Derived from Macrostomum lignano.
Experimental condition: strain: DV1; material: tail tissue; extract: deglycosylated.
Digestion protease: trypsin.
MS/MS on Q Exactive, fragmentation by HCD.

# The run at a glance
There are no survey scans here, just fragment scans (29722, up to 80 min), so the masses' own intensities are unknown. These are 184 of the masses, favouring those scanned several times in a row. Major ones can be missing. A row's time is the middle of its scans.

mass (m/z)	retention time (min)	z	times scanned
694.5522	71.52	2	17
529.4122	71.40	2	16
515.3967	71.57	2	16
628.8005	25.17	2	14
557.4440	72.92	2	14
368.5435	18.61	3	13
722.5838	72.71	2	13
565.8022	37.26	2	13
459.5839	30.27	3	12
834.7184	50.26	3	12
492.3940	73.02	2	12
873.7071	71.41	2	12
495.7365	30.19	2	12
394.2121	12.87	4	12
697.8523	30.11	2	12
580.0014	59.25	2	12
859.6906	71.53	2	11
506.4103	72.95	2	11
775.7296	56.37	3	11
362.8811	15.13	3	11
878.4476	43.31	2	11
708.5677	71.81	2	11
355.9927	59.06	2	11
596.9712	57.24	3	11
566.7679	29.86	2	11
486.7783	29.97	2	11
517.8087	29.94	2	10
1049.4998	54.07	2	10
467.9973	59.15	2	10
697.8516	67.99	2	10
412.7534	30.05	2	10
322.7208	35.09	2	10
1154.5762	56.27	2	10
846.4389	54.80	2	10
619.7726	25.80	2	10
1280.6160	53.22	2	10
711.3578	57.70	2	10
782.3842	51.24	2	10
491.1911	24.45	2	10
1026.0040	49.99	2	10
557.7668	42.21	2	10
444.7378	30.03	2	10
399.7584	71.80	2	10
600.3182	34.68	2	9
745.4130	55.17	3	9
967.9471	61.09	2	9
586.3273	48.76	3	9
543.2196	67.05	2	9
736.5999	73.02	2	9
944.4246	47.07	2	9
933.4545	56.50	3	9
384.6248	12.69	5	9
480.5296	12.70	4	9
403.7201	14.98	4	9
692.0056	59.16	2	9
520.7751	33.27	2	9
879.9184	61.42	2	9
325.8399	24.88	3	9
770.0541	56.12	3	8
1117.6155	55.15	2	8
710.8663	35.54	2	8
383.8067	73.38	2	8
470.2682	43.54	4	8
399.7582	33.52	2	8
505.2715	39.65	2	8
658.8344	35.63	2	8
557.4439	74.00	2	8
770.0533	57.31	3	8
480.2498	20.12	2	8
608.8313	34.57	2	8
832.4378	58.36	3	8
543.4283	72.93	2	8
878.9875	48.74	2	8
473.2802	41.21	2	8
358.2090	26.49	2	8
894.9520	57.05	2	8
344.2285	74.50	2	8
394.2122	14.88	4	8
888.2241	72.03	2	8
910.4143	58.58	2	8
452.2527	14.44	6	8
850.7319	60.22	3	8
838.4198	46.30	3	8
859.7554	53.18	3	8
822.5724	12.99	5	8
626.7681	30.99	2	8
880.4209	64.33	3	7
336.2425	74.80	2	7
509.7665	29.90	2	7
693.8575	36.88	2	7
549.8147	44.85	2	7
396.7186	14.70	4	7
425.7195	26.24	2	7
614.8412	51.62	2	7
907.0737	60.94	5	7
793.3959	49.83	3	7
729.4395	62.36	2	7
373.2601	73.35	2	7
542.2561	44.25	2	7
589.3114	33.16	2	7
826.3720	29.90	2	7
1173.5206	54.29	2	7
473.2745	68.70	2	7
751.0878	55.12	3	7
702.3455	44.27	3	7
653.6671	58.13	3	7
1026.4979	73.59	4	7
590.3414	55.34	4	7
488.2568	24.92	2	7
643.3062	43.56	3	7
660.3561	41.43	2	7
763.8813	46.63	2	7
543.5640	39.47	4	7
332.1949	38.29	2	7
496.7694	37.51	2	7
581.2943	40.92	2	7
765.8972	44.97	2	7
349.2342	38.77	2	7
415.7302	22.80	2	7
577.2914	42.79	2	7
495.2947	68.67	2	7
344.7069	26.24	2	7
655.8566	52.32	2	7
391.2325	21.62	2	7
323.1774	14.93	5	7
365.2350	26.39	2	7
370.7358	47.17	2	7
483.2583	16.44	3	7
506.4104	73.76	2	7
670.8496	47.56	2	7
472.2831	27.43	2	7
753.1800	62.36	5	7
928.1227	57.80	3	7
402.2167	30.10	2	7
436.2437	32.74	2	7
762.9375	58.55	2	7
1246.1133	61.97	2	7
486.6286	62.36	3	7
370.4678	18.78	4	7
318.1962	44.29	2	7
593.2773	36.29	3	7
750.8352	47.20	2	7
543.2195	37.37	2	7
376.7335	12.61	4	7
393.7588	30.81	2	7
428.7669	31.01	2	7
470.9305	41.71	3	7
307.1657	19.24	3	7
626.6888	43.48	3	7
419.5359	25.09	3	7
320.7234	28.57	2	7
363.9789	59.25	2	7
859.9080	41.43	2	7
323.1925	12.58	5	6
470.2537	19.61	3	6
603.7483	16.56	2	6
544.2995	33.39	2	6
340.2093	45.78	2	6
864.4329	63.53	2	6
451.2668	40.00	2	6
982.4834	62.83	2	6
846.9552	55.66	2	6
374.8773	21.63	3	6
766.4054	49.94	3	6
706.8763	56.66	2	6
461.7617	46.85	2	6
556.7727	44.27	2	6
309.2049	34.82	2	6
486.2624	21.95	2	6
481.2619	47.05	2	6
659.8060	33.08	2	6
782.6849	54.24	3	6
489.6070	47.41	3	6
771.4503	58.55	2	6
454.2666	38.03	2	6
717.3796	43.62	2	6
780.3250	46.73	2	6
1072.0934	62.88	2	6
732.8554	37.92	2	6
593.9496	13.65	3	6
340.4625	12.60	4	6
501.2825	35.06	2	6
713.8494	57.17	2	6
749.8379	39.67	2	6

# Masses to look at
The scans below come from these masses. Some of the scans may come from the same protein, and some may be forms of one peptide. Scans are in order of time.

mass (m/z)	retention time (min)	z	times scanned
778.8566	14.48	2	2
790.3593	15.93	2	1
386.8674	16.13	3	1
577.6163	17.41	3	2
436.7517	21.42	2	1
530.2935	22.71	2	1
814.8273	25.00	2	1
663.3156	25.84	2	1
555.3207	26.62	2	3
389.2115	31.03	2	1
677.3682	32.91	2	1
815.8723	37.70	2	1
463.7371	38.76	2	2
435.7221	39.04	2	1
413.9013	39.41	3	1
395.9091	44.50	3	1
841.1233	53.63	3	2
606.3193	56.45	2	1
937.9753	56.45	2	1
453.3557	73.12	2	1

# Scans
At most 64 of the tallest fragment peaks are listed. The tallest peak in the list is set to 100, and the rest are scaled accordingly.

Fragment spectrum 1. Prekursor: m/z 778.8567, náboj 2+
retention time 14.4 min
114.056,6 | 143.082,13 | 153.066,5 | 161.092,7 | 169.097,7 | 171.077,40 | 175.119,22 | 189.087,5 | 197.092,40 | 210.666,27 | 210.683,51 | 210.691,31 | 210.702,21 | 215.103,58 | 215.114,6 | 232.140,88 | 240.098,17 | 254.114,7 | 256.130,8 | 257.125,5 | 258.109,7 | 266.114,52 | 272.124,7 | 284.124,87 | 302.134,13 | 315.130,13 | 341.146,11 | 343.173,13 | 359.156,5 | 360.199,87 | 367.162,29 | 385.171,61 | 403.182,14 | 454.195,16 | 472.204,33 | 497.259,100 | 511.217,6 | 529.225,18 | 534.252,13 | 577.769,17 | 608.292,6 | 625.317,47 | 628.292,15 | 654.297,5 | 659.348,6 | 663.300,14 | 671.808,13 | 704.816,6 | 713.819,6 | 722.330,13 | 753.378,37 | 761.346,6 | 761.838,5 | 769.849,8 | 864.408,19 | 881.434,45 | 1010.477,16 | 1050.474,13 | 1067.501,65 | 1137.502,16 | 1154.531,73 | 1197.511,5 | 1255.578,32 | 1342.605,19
Annotation:
  175.12 y_1
  232.14 y_2
  360.20 y_3
  497.26 y_4
  625.32 y_5
  753.38 y_6
  881.43 y_7
  1010.48 y_8
  1067.50 y_9
  534.25 y_9++
  1154.53 y_10
  577.77 y_10++
  1255.58 y_11
  628.29 y_11++
  1342.61 y_12
  671.81 y_12++
  722.33 y_13++
  114.06 b_1
  215.10 b_2
  302.13 b_3
  403.18 b_4
  1197.51 b_11
  215.11 y_2-NH3
  343.17 y_3-NH3
  608.29 y_5-NH3
  864.41 y_7-NH3
  1050.47 y_9-NH3
  1137.50 y_10-NH3
  713.82 y_13-NH3++
  197.09 b_2-H2O
  284.12 b_3-H2O
  385.17 b_4-H2O
  472.20 b_5-H2O
  529.23 b_6-H2O
  769.85 p-H2O++
  161.09 int. TS-CO
  171.08 int. TS-H2O
  189.09 int. TS
  240.10 int. EQ-H2O
  257.13 int. QQ
  258.11 int. EQ
  315.13 int. GEQ
Assignment: (+42.01)-ATSTSGEQQQHQGR (confidence 99%)

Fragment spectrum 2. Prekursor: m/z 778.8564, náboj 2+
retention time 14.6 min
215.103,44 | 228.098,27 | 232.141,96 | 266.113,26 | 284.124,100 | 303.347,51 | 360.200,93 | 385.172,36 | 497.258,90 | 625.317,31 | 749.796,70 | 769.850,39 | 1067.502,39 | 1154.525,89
The same precursor as scan 1 and at about the same time. The peaks in common include that scan's b_2, y_2, y_3, y_4, y_5, y_9 and y_10.
Annotation:
  232.14 y_2
  360.20 y_3
  497.26 y_4
  625.32 y_5
  1067.50 y_9
  1154.53 y_10
  215.10 b_2
  284.12 b_3-H2O
  385.17 b_4-H2O
  769.85 p-H2O++
Assignment: (+42.01)-ATSTSGEQQQHQGR (confidence 99%)

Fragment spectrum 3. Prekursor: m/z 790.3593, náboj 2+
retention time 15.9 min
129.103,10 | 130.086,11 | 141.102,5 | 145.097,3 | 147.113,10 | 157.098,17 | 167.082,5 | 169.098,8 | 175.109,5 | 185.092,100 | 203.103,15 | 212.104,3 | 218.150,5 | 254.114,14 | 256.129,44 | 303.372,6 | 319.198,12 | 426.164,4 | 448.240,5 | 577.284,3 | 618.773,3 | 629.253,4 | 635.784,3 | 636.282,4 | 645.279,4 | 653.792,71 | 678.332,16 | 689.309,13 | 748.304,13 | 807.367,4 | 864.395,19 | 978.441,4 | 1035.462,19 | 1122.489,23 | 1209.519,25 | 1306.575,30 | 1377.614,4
Annotation:
  147.11 y_1
  218.15 y_2
  319.20 y_3
  448.24 y_4
  577.28 y_5
  678.33 y_6
  807.37 y_7
  864.40 y_8
  978.44 y_9
  1035.46 y_10
  1122.49 y_11
  1209.52 y_12
  1306.58 y_13
  653.79 y_13++
  1377.61 y_14
  689.31 y_14++
  203.10 b_2
  129.10 y_1-H2O
  130.09 y_1-NH3
  645.28 y_13-NH3++
  185.09 b_2-H2O
  256.13 b_3-H2O
  175.11 a_2
  141.10 int. AP-CO
  169.10 int. AP
Assignment: TTAPSSGNGETEETAK (confidence 99%)

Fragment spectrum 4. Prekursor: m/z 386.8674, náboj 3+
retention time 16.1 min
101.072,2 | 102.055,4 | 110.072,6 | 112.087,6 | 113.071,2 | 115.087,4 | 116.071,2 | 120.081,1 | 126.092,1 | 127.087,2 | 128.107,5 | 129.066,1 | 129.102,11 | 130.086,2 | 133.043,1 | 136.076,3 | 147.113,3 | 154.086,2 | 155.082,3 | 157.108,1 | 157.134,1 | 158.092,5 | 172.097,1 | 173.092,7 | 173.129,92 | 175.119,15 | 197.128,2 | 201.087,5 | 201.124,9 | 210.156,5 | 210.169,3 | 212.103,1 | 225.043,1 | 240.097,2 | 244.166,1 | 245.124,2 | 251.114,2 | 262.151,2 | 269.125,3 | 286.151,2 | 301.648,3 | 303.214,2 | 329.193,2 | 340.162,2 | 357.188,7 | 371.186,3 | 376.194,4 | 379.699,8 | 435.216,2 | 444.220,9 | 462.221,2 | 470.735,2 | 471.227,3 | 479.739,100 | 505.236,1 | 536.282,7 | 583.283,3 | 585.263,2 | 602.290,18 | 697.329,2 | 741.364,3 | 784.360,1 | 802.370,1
Annotation:
  175.12 y_1
  262.15 y_2
  376.19 y_3
  505.24 y_4
  602.29 y_5
  301.65 y_5++
  379.70 y_6++
  444.22 y_7++
  479.74 y_8++
  536.28 y_9++
  201.12 b_2
  157.11 y_1-H2O
  158.09 y_1-NH3
  245.12 y_2-NH3
  585.26 y_5-NH3
  741.36 y_6-NH3
  371.19 y_6-NH3++
  435.22 y_7-H2O++
  470.74 y_8-H2O++
  471.23 y_8-NH3++
  173.13 a_2
  244.17 a_3
  173.09 int. AE-CO
  201.09 int. AE
  286.15 int. ER
  357.19 int. AER
  102.06 immonium E
  112.09 immonium R-NH3
Assignment: SLAERPENSR (confidence 99%)

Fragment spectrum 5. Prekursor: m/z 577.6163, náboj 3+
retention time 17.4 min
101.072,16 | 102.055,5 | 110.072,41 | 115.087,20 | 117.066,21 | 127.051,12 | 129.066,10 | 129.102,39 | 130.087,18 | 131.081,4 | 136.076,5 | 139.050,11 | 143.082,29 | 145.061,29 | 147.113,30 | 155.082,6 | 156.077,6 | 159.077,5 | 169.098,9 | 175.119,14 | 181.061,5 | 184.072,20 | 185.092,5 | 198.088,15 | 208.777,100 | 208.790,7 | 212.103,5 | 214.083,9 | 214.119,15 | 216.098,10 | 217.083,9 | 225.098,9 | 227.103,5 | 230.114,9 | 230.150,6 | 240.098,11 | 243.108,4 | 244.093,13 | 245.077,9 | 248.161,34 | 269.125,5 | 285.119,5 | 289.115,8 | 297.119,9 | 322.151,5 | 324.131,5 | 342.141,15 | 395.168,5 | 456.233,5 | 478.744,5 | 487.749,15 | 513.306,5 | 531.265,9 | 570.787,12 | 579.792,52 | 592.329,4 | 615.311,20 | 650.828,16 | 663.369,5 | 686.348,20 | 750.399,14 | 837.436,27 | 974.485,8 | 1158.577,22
Annotation:
  147.11 y_1
  248.16 y_2
  592.33 y_6
  663.37 y_7
  750.40 y_8
  837.44 y_9
  974.49 y_10
  487.75 y_10++
  531.27 y_11++
  1158.58 y_12
  579.79 y_12++
  615.31 y_13++
  650.83 y_14++
  686.35 y_15++
  145.06 b_2
  289.12 b_4
  129.10 y_1-H2O
  130.09 y_1-NH3
  230.15 y_2-H2O
  478.74 y_10-H2O++
  570.79 y_12-H2O++
  127.05 b_2-H2O
  184.07 b_3-H2O
  342.14 b_5-H2O
  117.07 a_2
  101.07 int. AG-CO
  115.09 int. AA-CO
  129.07 int. AG
  131.08 int. SA-CO
  143.08 int. AA
  159.08 int. SA
  169.10 int. AP
  185.09 int. PS
  198.09 int. GSA-H2O
  212.10 int. SAA-H2O
  214.12 int. AAA
  216.10 int. GSA
  225.10 int. SH
  230.11 int. SAA
  322.15 int. PSH
  110.07 immonium H
Assignment: GSGSAAAAPSHSSAGSSITK (confidence 99%)

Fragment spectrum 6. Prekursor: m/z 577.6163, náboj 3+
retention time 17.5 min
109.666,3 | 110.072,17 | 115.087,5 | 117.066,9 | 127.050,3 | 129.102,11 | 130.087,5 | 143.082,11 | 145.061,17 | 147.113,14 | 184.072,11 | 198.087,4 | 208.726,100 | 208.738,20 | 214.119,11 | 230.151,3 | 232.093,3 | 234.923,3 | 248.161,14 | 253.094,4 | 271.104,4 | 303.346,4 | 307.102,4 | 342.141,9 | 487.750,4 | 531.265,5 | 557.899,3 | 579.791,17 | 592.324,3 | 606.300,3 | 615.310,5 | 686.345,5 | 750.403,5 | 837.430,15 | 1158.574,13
Same precursor as scan 5 and at about the same time. Recurring here: that scan's y_8, y_9, y_10++, y_11++, y_12, y_12++, y_13++ and y_15++.
Annotation:
  147.11 y_1
  248.16 y_2
  750.40 y_8
  837.43 y_9
  487.75 y_10++
  531.27 y_11++
  1158.57 y_12
  579.79 y_12++
  615.31 y_13++
  686.35 y_15++
  145.06 b_2
  129.10 y_1-H2O
  130.09 y_1-NH3
  230.15 y_2-H2O
  606.30 y_13-H2O++
  127.05 b_2-H2O
  184.07 b_3-H2O
  271.10 b_4-H2O
  342.14 b_5-H2O
  117.07 a_2
  115.09 int. AA-CO
  143.08 int. AA
  214.12 int. AAA
  232.09 int. SGS
  110.07 immonium H
Assignment: GSGSAAAAPSHSSAGSSITK (confidence 99%)

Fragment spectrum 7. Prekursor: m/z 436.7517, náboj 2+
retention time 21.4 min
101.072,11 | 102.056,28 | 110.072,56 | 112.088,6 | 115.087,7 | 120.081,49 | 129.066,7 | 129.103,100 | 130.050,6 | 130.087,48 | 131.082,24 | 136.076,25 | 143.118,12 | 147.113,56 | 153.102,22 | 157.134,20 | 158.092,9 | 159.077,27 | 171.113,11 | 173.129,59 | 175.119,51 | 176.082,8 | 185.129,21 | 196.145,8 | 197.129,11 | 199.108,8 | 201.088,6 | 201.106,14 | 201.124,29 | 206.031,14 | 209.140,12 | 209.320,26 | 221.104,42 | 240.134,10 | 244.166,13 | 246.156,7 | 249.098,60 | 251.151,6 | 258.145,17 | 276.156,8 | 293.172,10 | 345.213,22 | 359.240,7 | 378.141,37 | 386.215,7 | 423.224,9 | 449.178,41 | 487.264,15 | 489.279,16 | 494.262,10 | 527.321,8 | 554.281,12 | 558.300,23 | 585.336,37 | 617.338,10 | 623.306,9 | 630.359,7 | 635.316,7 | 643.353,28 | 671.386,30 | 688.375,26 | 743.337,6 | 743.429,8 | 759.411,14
Annotation:
  175.12 y_1
  489.28 y_4
  617.34 y_5
  688.38 y_6
  759.41 y_7
  185.13 b_2
  158.09 y_1-NH3
  157.13 a_2
  101.07 immonium Q
  112.09 immonium R-NH3
Assignment: LAAQSLNR (confidence 85%)

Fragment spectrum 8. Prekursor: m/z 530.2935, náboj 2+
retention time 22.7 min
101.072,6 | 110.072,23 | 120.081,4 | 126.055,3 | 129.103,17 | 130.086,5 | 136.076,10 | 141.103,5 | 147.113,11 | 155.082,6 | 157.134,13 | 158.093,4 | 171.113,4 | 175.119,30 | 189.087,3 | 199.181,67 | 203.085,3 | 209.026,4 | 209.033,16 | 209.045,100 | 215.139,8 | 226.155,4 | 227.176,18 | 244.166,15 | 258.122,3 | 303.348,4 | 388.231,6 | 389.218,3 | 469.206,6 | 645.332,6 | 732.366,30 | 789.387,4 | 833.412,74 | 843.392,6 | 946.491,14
Annotation:
  175.12 y_1
  645.33 y_5
  732.37 y_6
  833.41 y_7
  946.49 y_8
  227.18 b_2
  158.09 y_1-NH3
  199.18 a_2
  189.09 int. TS
  215.14 int. LT
  101.07 immonium Q
Assignment: ILTSDQQVR (confidence 90%)

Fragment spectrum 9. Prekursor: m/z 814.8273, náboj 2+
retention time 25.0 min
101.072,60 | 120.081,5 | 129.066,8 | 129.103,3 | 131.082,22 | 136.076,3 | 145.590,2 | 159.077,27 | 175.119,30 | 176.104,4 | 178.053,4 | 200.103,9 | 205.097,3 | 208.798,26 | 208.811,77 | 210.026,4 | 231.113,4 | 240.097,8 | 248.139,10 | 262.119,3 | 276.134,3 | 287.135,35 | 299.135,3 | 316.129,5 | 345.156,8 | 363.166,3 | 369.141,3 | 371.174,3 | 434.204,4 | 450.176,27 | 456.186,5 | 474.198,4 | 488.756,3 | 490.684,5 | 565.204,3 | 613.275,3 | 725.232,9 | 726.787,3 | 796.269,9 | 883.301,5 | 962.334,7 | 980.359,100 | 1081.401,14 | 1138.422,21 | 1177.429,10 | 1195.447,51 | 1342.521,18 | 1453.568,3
Annotation:
  175.12 y_1
  450.18 y_3
  565.20 y_4
  725.23 y_5
  796.27 y_6
  883.30 y_7
  980.36 y_8
  490.68 y_8++
  1081.40 y_9
  1138.42 y_10
  1195.45 y_11
  1342.52 y_12
  159.08 b_2
  287.14 b_3
  434.20 b_4
  962.33 y_8-H2O
  1177.43 y_11-H2O
  1453.57 y_13-NH3
  726.79 y_13-H2O++
  474.20 b_5-NH3
  131.08 a_2
  200.10 int. AQ
  205.10 int. FG
  248.14 int. QF-CO
  262.12 int. FGG
  276.13 int. QF
  363.17 int. FGGT
  101.07 immonium Q
  120.08 immonium F
Assignment: SAQFGGTPSAC(+57.02)DC(+57.02)DR (confidence 99%)

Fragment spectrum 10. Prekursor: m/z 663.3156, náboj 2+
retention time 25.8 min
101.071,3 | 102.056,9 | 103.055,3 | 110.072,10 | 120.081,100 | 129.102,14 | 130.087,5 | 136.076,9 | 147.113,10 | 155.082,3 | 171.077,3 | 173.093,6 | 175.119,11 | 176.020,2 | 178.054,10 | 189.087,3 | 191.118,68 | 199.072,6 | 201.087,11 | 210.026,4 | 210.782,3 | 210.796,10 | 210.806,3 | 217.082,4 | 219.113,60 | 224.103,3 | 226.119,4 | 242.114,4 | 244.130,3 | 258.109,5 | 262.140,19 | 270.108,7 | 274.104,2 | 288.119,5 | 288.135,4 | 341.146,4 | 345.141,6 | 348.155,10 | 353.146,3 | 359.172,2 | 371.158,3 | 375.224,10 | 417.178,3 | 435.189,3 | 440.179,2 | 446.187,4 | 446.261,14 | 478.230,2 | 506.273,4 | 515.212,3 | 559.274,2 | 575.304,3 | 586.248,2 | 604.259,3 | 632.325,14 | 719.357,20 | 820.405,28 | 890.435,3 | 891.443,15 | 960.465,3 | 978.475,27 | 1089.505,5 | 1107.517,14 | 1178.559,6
Annotation:
  147.11 y_1
  262.14 y_2
  375.22 y_3
  446.26 y_4
  575.30 y_5
  632.33 y_6
  719.36 y_7
  820.41 y_8
  891.44 y_9
  978.48 y_10
  1107.52 y_11
  1178.56 y_12
  219.11 b_2
  348.16 b_3
  435.19 b_4
  129.10 y_1-H2O
  130.09 y_1-NH3
  244.13 y_2-H2O
  960.47 y_10-H2O
  1089.51 y_11-H2O
  417.18 b_4-H2O
  191.12 a_2
  155.08 int. AT-H2O
  171.08 int. TS-H2O
  173.09 int. AT
  189.09 int. TS
  199.07 int. ES-H2O
  201.09 int. AE
  217.08 int. ES
  258.11 int. GEA
  270.11 int. AES-H2O
  274.10 int. SGE
  288.12 int. AES
  345.14 int. SGEA
  102.06 immonium E
  120.08 immonium F
Assignment: FAESATSGEAIDK (confidence 99%)

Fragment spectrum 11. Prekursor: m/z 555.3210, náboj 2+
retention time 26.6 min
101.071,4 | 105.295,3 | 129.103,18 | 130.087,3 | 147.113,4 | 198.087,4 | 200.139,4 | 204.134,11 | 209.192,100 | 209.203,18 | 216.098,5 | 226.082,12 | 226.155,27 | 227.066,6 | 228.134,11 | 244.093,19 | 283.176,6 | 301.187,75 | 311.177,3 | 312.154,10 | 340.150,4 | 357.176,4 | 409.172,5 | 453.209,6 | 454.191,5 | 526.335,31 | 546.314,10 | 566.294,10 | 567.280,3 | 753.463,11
Annotation: no assignments
Assignment: no peptide assigned

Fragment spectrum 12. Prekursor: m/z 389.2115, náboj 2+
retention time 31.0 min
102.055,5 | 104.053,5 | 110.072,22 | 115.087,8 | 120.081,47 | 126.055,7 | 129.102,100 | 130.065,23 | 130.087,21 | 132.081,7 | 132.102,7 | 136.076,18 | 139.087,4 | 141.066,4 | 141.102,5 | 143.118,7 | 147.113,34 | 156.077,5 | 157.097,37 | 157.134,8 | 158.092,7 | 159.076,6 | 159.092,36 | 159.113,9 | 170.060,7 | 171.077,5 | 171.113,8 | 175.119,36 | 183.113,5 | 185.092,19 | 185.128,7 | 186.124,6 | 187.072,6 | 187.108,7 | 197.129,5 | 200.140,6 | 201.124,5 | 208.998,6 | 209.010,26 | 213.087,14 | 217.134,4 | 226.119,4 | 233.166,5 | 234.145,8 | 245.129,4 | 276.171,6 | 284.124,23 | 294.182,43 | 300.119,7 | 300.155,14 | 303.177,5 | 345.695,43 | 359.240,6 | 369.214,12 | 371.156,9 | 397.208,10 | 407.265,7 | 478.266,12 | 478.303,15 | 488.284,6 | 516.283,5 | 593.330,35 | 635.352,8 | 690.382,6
Annotation:
  147.11 y_1
  294.18 y_2
  407.27 y_3
  478.30 y_4
  593.33 y_5
  690.38 y_6
  345.70 y_6++
  185.09 b_2
  300.12 b_3
  371.16 b_4
  129.10 y_1-H2O
  130.09 y_1-NH3
  276.17 y_2-H2O
  157.10 a_2
  284.12 int. PDA
  300.16 int. DAI
  397.21 int. PDAI
  120.08 immonium F
Assignment: SPDAIFK (confidence 99%)

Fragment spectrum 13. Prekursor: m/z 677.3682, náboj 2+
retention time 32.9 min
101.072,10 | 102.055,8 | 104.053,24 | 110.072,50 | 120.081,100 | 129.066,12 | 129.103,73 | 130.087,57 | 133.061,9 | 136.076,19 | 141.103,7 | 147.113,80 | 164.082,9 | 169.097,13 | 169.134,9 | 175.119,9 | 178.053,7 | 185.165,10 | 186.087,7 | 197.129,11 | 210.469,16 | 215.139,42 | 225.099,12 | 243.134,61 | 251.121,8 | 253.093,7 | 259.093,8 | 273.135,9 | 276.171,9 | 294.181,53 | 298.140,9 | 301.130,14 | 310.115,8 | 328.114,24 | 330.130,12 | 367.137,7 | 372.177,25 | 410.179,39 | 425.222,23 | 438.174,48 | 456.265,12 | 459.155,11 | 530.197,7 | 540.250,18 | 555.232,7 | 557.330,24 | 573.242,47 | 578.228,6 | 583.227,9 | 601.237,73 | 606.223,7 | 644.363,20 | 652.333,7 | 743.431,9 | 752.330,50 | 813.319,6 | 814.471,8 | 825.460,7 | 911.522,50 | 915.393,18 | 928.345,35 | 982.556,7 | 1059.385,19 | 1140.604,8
Annotation:
  147.11 y_1
  557.33 y_5
  644.36 y_6
  743.43 y_7
  814.47 y_8
  911.52 y_9
  456.27 y_9++
  982.56 y_10
  243.13 b_2
  372.18 b_3
  129.10 y_1-H2O
  130.09 y_1-NH3
  215.14 a_2
  298.14 int. EAP
  330.13 int. EEA
  102.06 immonium E
Assignment: IEEAPAVSPAEIK (confidence 99%)

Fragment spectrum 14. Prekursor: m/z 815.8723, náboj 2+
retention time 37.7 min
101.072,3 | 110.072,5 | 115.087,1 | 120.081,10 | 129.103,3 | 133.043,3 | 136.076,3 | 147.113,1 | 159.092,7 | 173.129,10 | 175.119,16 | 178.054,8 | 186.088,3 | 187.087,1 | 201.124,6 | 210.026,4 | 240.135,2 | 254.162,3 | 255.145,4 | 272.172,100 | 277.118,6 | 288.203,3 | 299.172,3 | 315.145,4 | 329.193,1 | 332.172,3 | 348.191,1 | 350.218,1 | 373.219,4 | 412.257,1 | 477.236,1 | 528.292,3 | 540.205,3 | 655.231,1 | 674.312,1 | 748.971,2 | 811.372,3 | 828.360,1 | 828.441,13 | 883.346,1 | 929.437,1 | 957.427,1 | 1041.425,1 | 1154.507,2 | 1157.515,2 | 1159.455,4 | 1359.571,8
Annotation:
  175.12 y_1
  272.17 y_2
  674.31 y_6
  811.37 y_7
  1041.43 y_9
  1154.51 y_10
  201.12 b_2
  348.19 b_3
  477.24 b_4
  957.43 b_8
  1157.52 b_10
  1359.57 b_12
  254.16 y_2-H2O
  255.15 y_2-NH3
  173.13 a_2
  929.44 a_8
  277.12 int. FE
  110.07 immonium H
  120.08 immonium F
Assignment: SIFELDDHAESDPR (confidence 99%)

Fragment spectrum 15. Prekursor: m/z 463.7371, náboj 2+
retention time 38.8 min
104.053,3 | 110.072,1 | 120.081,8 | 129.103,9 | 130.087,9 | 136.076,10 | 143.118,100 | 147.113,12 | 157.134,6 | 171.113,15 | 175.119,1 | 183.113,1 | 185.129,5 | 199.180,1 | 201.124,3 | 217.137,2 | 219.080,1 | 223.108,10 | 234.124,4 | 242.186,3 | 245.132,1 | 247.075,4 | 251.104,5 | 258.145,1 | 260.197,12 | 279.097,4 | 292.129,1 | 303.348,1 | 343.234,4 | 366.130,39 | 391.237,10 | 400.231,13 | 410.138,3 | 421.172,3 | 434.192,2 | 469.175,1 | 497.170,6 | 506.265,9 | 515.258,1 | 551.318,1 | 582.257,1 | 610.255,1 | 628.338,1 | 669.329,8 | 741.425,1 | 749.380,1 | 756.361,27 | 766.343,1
Annotation:
  147.11 y_1
  260.20 y_2
  391.24 y_3
  506.27 y_4
  669.33 y_5
  756.36 y_6
  171.11 b_2
  258.15 b_3
  129.10 y_1-H2O
  130.09 y_1-NH3
  242.19 y_2-H2O
  143.12 a_2
  183.11 int. LS-H2O
  201.12 int. LS
  217.14 int. ML-CO
  219.08 int. DM-CO
  223.11 int. SY-CO
  245.13 int. ML
  247.08 int. DM
  251.10 int. SY
  279.10 int. YD
  366.13 int. SYD
  410.14 int. YDM
  497.17 int. SYDM
  104.05 immonium M
  136.08 immonium Y
Assignment: GLSYDMLK (confidence 99%)

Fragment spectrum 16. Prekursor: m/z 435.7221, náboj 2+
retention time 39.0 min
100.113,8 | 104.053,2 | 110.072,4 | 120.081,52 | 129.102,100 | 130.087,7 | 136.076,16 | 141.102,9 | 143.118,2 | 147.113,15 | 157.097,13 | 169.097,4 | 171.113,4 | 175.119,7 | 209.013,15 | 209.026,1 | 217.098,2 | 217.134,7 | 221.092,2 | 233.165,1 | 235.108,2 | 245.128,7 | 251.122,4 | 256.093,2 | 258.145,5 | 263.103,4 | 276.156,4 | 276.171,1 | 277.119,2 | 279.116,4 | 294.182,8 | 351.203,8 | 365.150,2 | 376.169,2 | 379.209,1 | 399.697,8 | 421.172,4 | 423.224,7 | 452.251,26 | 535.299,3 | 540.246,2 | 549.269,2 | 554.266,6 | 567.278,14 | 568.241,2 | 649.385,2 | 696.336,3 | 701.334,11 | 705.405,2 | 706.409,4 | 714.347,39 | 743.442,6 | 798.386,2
Annotation:
  147.11 y_1
  294.18 y_2
  351.20 y_3
  452.25 y_4
  567.28 y_5
  714.35 y_6
  157.10 b_2
  130.09 y_1-NH3
  549.27 y_5-H2O
  696.34 y_6-H2O
  129.10 a_2
  276.17 a_3
  235.11 int. FD-CO
  263.10 int. FD
  421.17 int. FDTG
  120.08 immonium F
Assignment: GVFDTGFK (confidence 99%)
Likely co-fragmented peptide: APFMFEK [z=2] - b_2 169.10, y_2 276.16, y_3 423.22, y_4 554.27, y_5 701.33, y_6 798.39

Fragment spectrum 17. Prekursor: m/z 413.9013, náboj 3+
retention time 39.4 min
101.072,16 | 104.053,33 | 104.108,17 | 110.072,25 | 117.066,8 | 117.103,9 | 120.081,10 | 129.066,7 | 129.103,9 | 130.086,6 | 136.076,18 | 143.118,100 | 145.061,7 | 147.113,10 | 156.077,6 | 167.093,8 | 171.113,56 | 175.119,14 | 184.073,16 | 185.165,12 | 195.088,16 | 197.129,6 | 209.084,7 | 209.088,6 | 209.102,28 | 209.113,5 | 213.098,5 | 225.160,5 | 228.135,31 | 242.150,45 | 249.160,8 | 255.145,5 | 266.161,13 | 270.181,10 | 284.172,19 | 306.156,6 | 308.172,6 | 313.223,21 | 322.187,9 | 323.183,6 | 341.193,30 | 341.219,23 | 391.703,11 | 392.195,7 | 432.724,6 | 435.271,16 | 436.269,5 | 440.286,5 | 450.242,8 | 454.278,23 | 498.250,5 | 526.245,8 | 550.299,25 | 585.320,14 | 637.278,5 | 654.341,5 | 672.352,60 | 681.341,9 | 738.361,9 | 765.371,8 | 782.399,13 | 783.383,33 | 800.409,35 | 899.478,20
Annotation:
  147.11 y_1
  284.17 y_2
  341.19 y_3
  454.28 y_4
  585.32 y_5
  672.35 y_6
  800.41 y_7
  899.48 y_8
  450.24 y_8++
  171.11 b_2
  228.14 b_3
  341.22 b_4
  440.29 b_5
  129.10 y_1-H2O
  130.09 y_1-NH3
  266.16 y_2-H2O
  323.18 y_3-H2O
  436.27 y_4-H2O
  654.34 y_6-H2O
  782.40 y_7-H2O
  783.38 y_7-NH3
  391.70 y_7-H2O++
  392.20 y_7-NH3++
  143.12 a_2
  313.22 a_4
  129.07 int. AG
  167.09 int. GH-CO
  195.09 int. GH
  242.15 int. AGL
  270.18 int. GLV
  308.17 int. LGH
  101.07 immonium Q
  104.05 immonium M
  110.07 immonium H
Assignment: VAGLVQSMLGHK (confidence 99%)
Likely co-fragmented peptide: SGMDIFR [z=2] - b_2 145.06, y_1 175.12, y_2 322.19, y_3 435.27, y_4 550.30, y_5 681.34, y_6 738.36

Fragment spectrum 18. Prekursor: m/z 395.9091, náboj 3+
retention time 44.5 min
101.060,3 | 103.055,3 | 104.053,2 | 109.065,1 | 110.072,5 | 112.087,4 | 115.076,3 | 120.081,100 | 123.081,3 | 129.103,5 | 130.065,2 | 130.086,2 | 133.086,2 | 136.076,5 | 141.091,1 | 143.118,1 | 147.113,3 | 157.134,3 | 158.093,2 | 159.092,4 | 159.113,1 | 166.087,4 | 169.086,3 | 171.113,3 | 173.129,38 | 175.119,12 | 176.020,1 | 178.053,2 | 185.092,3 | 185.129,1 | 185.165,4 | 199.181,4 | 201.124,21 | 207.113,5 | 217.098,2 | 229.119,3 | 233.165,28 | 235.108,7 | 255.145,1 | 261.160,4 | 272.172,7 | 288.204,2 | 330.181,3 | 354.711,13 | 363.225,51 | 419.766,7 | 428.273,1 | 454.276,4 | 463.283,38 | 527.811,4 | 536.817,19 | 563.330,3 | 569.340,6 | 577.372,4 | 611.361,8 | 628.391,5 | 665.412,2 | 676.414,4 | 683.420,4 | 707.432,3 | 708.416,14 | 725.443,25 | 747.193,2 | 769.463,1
Annotation:
  175.12 y_1
  272.17 y_2
  428.27 y_3
  628.39 y_5
  725.44 y_6
  363.23 y_6++
  419.77 y_7++
  463.28 y_8++
  536.82 y_9++
  261.16 b_2
  158.09 y_1-NH3
  255.15 y_2-NH3
  611.36 y_5-NH3
  707.43 y_6-H2O
  708.42 y_6-NH3
  354.71 y_6-NH3++
  454.28 y_8-H2O++
  527.81 y_9-H2O++
  330.18 b_3-H2O
  233.17 a_2
  173.13 int. SL-CO
  185.09 int. PS
  201.12 int. SL
  207.11 int. FS-CO
  217.10 int. FS-H2O
  235.11 int. FS
  112.09 immonium R-NH3
  120.08 immonium F
Assignment: LFSLPSLRPR (confidence 99%)

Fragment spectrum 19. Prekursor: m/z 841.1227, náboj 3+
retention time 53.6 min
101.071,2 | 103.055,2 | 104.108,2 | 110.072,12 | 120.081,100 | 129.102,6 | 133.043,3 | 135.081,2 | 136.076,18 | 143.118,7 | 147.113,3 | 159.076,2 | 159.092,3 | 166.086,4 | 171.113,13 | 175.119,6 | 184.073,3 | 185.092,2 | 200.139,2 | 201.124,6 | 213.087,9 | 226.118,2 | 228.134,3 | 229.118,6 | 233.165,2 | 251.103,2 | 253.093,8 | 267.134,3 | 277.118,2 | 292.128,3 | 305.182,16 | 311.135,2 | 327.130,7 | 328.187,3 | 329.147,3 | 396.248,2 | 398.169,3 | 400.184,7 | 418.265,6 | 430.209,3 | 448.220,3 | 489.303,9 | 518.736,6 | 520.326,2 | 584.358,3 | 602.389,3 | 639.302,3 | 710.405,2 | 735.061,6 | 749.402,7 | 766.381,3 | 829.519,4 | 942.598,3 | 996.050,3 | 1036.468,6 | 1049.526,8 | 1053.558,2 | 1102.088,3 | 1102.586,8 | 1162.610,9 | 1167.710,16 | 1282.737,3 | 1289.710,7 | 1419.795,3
Annotation:
  147.11 y_1
  305.18 y_3
  418.27 y_4
  489.30 y_5
  602.39 y_6
  829.52 y_8
  942.60 y_9
  1167.71 y_11
  584.36 y_11++
  1282.74 y_12
  1419.80 y_13
  710.41 y_13++
  996.05 y_19++
  1053.56 y_20++
  1102.09 y_21++
  735.06 y_21+++
  171.11 b_2
  129.10 y_1-H2O
  201.12 y_4-NH3++
  143.12 a_2
  159.08 int. GT
  185.09 int. PD-CO
  200.14 int. LN-CO
  213.09 int. PD
  226.12 int. PQ
  228.13 int. LN
  253.09 int. HD
  327.13 int. PDN
  398.17 int. PDNA
  101.07 immonium Q
  110.07 immonium H
  120.08 immonium F
  1102.59 y_21++ M+1
Assignment: IGFPDNATTIAHDPQLNLLAIGTK selected as M+1 (confidence 99%)

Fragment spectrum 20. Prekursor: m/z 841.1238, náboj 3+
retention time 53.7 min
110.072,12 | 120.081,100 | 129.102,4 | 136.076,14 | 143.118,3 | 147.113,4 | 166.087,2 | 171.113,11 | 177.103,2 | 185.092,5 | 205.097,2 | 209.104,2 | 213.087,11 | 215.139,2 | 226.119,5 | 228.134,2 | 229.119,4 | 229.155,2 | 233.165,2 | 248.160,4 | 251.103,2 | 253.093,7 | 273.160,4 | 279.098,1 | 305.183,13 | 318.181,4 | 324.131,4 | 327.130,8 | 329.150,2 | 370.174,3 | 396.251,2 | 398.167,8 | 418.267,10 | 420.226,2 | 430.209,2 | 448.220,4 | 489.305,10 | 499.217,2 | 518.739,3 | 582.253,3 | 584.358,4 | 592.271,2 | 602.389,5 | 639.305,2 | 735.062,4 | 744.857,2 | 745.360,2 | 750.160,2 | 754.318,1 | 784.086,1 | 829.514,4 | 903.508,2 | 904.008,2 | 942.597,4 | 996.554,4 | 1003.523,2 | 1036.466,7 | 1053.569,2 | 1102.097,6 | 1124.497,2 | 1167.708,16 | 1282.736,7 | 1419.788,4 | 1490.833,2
Annotation:
  147.11 y_1
  248.16 y_2
  305.18 y_3
  418.27 y_4
  489.31 y_5
  602.39 y_6
  829.51 y_8
  942.60 y_9
  1167.71 y_11
  584.36 y_11++
  1282.74 y_12
  1419.79 y_13
  1490.83 y_14
  903.51 y_17++
  1053.57 y_20++
  1102.10 y_21++
  735.06 y_21+++
  784.09 y_22+++
  171.11 b_2
  318.18 b_3
  129.10 y_1-H2O
  143.12 a_2
  177.10 int. GF-CO
  185.09 int. PD-CO
  205.10 int. GF
  209.10 int. AH
  213.09 int. PD
  215.14 int. TI
  226.12 int. PQ
  228.13 int. LN
  253.09 int. HD
  324.13 int. AHD
  327.13 int. PDN
  398.17 int. PDNA
  499.22 int. PDNAT
  110.07 immonium H
  120.08 immonium F
  904.01 y_17++ M+1
Assignment: IGFPDNATTIAHDPQLNLLAIGTK selected as M+1 (confidence 99%)

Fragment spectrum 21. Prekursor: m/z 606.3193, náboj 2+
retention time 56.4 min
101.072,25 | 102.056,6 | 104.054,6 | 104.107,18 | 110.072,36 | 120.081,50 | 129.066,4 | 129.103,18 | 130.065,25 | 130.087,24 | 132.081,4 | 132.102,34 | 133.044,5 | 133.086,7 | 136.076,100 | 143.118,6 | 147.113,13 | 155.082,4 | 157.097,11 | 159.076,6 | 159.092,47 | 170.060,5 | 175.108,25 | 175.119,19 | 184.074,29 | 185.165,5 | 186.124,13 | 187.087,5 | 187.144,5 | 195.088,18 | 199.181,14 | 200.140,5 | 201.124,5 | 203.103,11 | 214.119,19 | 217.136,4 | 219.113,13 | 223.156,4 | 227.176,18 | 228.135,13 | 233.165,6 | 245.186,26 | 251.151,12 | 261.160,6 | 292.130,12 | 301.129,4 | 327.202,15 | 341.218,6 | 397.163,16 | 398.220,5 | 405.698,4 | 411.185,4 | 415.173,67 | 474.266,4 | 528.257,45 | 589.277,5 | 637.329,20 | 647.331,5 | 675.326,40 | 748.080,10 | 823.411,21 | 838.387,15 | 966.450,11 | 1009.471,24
Annotation: no assignments
Assignment: not identified

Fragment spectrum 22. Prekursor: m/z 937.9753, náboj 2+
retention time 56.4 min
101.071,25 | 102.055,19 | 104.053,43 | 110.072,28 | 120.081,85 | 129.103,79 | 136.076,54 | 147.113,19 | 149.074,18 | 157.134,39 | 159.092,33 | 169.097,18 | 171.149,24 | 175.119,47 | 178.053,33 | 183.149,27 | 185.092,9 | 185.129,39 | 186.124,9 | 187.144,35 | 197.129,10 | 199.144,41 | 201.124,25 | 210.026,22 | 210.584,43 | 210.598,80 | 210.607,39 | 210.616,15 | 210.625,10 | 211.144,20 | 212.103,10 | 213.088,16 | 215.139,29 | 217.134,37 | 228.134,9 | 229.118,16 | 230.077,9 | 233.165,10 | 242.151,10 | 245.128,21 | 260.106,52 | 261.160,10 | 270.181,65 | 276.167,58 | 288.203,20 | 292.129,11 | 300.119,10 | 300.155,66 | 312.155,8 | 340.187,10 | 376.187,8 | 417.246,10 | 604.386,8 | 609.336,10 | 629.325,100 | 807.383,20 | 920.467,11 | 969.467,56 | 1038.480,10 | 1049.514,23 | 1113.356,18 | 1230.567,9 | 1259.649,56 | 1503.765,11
Annotation:
  175.12 y_1
  288.20 y_2
  417.25 y_3
  629.33 y_5
  969.47 y_8
  1230.57 y_10
  199.14 b_2
  270.18 b_3
  171.15 a_2
  376.19 int. LFD
  101.07 immonium Q
  102.06 immonium E
  120.08 immonium F
Assignment: VVALFDFNPQDPDELR (confidence 85%)

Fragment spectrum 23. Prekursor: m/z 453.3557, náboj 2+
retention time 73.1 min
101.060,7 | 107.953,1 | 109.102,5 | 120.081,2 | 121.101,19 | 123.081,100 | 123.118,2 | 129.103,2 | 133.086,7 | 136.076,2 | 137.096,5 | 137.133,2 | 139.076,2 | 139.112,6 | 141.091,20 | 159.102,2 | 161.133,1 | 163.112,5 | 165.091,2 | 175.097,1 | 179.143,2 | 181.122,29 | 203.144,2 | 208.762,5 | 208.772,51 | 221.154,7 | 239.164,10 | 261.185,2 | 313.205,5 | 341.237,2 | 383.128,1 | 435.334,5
Annotation: no assignments
Assignment: not identified

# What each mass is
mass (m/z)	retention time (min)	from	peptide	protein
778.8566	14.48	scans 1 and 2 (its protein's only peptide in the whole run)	(+42.01)-ATSTSGEQQQHQGR	Uncharacterized protein (A0A267G458) (rests on one peptide)
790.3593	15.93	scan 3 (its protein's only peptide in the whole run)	TTAPSSGNGETEETAK	NudC domain-containing protein 1 (A0A1I8G319) (rests on one peptide)
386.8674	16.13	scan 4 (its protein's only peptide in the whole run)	SLAERPENSR	PH domain-containing protein (A0A1I8H1K7) (rests on one peptide)
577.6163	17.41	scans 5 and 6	GSGSAAAAPSHSSAGSSITK	Lethal giant larvae homologue 2 domain-containing protein (A0A267EUQ4)
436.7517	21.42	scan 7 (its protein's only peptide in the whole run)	LAAQSLNR	Uncharacterized protein (A0A267GLE7) (rests on one peptide)
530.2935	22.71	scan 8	ILTSDQQVR	Succinate-CoA ligase subunit beta (A0A267G019)
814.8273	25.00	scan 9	SAQFGGTPSAC(+57.02)DC(+57.02)DR	Uncharacterized protein (A0A1I8FJV9)
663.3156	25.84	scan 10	FAESATSGEAIDK	Lethal giant larvae homologue 2 domain-containing protein (A0A267EUQ4)
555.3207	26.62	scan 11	unassigned	-
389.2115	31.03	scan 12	SPDAIFK	Succinate-CoA ligase subunit beta (A0A267G019)
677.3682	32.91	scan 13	IEEAPAVSPAEIK	Lethal giant larvae homologue 2 domain-containing protein (A0A267EUQ4)
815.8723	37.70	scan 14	SIFELDDHAESDPR	Succinate-CoA ligase subunit beta (A0A267G019)
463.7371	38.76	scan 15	GLSYDMLK	Uncharacterized protein (A0A1I8FJV9)
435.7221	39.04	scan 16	GVFDTGFK	Succinate-CoA ligase subunit beta (A0A267G019)
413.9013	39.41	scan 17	VAGLVQSMLGHK	Succinate-CoA ligase subunit beta (A0A267G019)
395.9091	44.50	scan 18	LFSLPSLRPR	Lethal giant larvae homologue 2 domain-containing protein (A0A267EUQ4)
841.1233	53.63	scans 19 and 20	IGFPDNATTIAHDPQLNLLAIGTK selected as M+1	Lethal giant larvae homologue 2 domain-containing protein (A0A267EUQ4)
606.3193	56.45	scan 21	unassigned	-
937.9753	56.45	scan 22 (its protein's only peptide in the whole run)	VVALFDFNPQDPDELR	SH3 domain-containing protein (A0A1I8IPL1) (rests on one peptide)
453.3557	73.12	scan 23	unassigned	-

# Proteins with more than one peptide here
- Scans 5, 6, 10, 13, 18, 19 and 20: 5 peptides of Lethal giant larvae homologue 2 domain-containing protein (BOX15_Mlig026266g1, A0A267EUQ4). These scans cover residues 45-68, 180-192, 720-739, 986-995 and 1239-1251 of its 1276 residues.
- Scans 8, 12, 14, 16 and 17: 5 peptides of Succinate-CoA ligase subunit beta (BOX15_Mlig015029g4, A0A267G019). These scans cover residues 92-99, 111-122, 182-188, 270-283 and 346-354 of its 428 residues.
- Scans 9 and 15: 2 peptides of Uncharacterized protein (A0A1I8FJV9). These scans cover residues 102-109 and 122-136 of its 162 residues.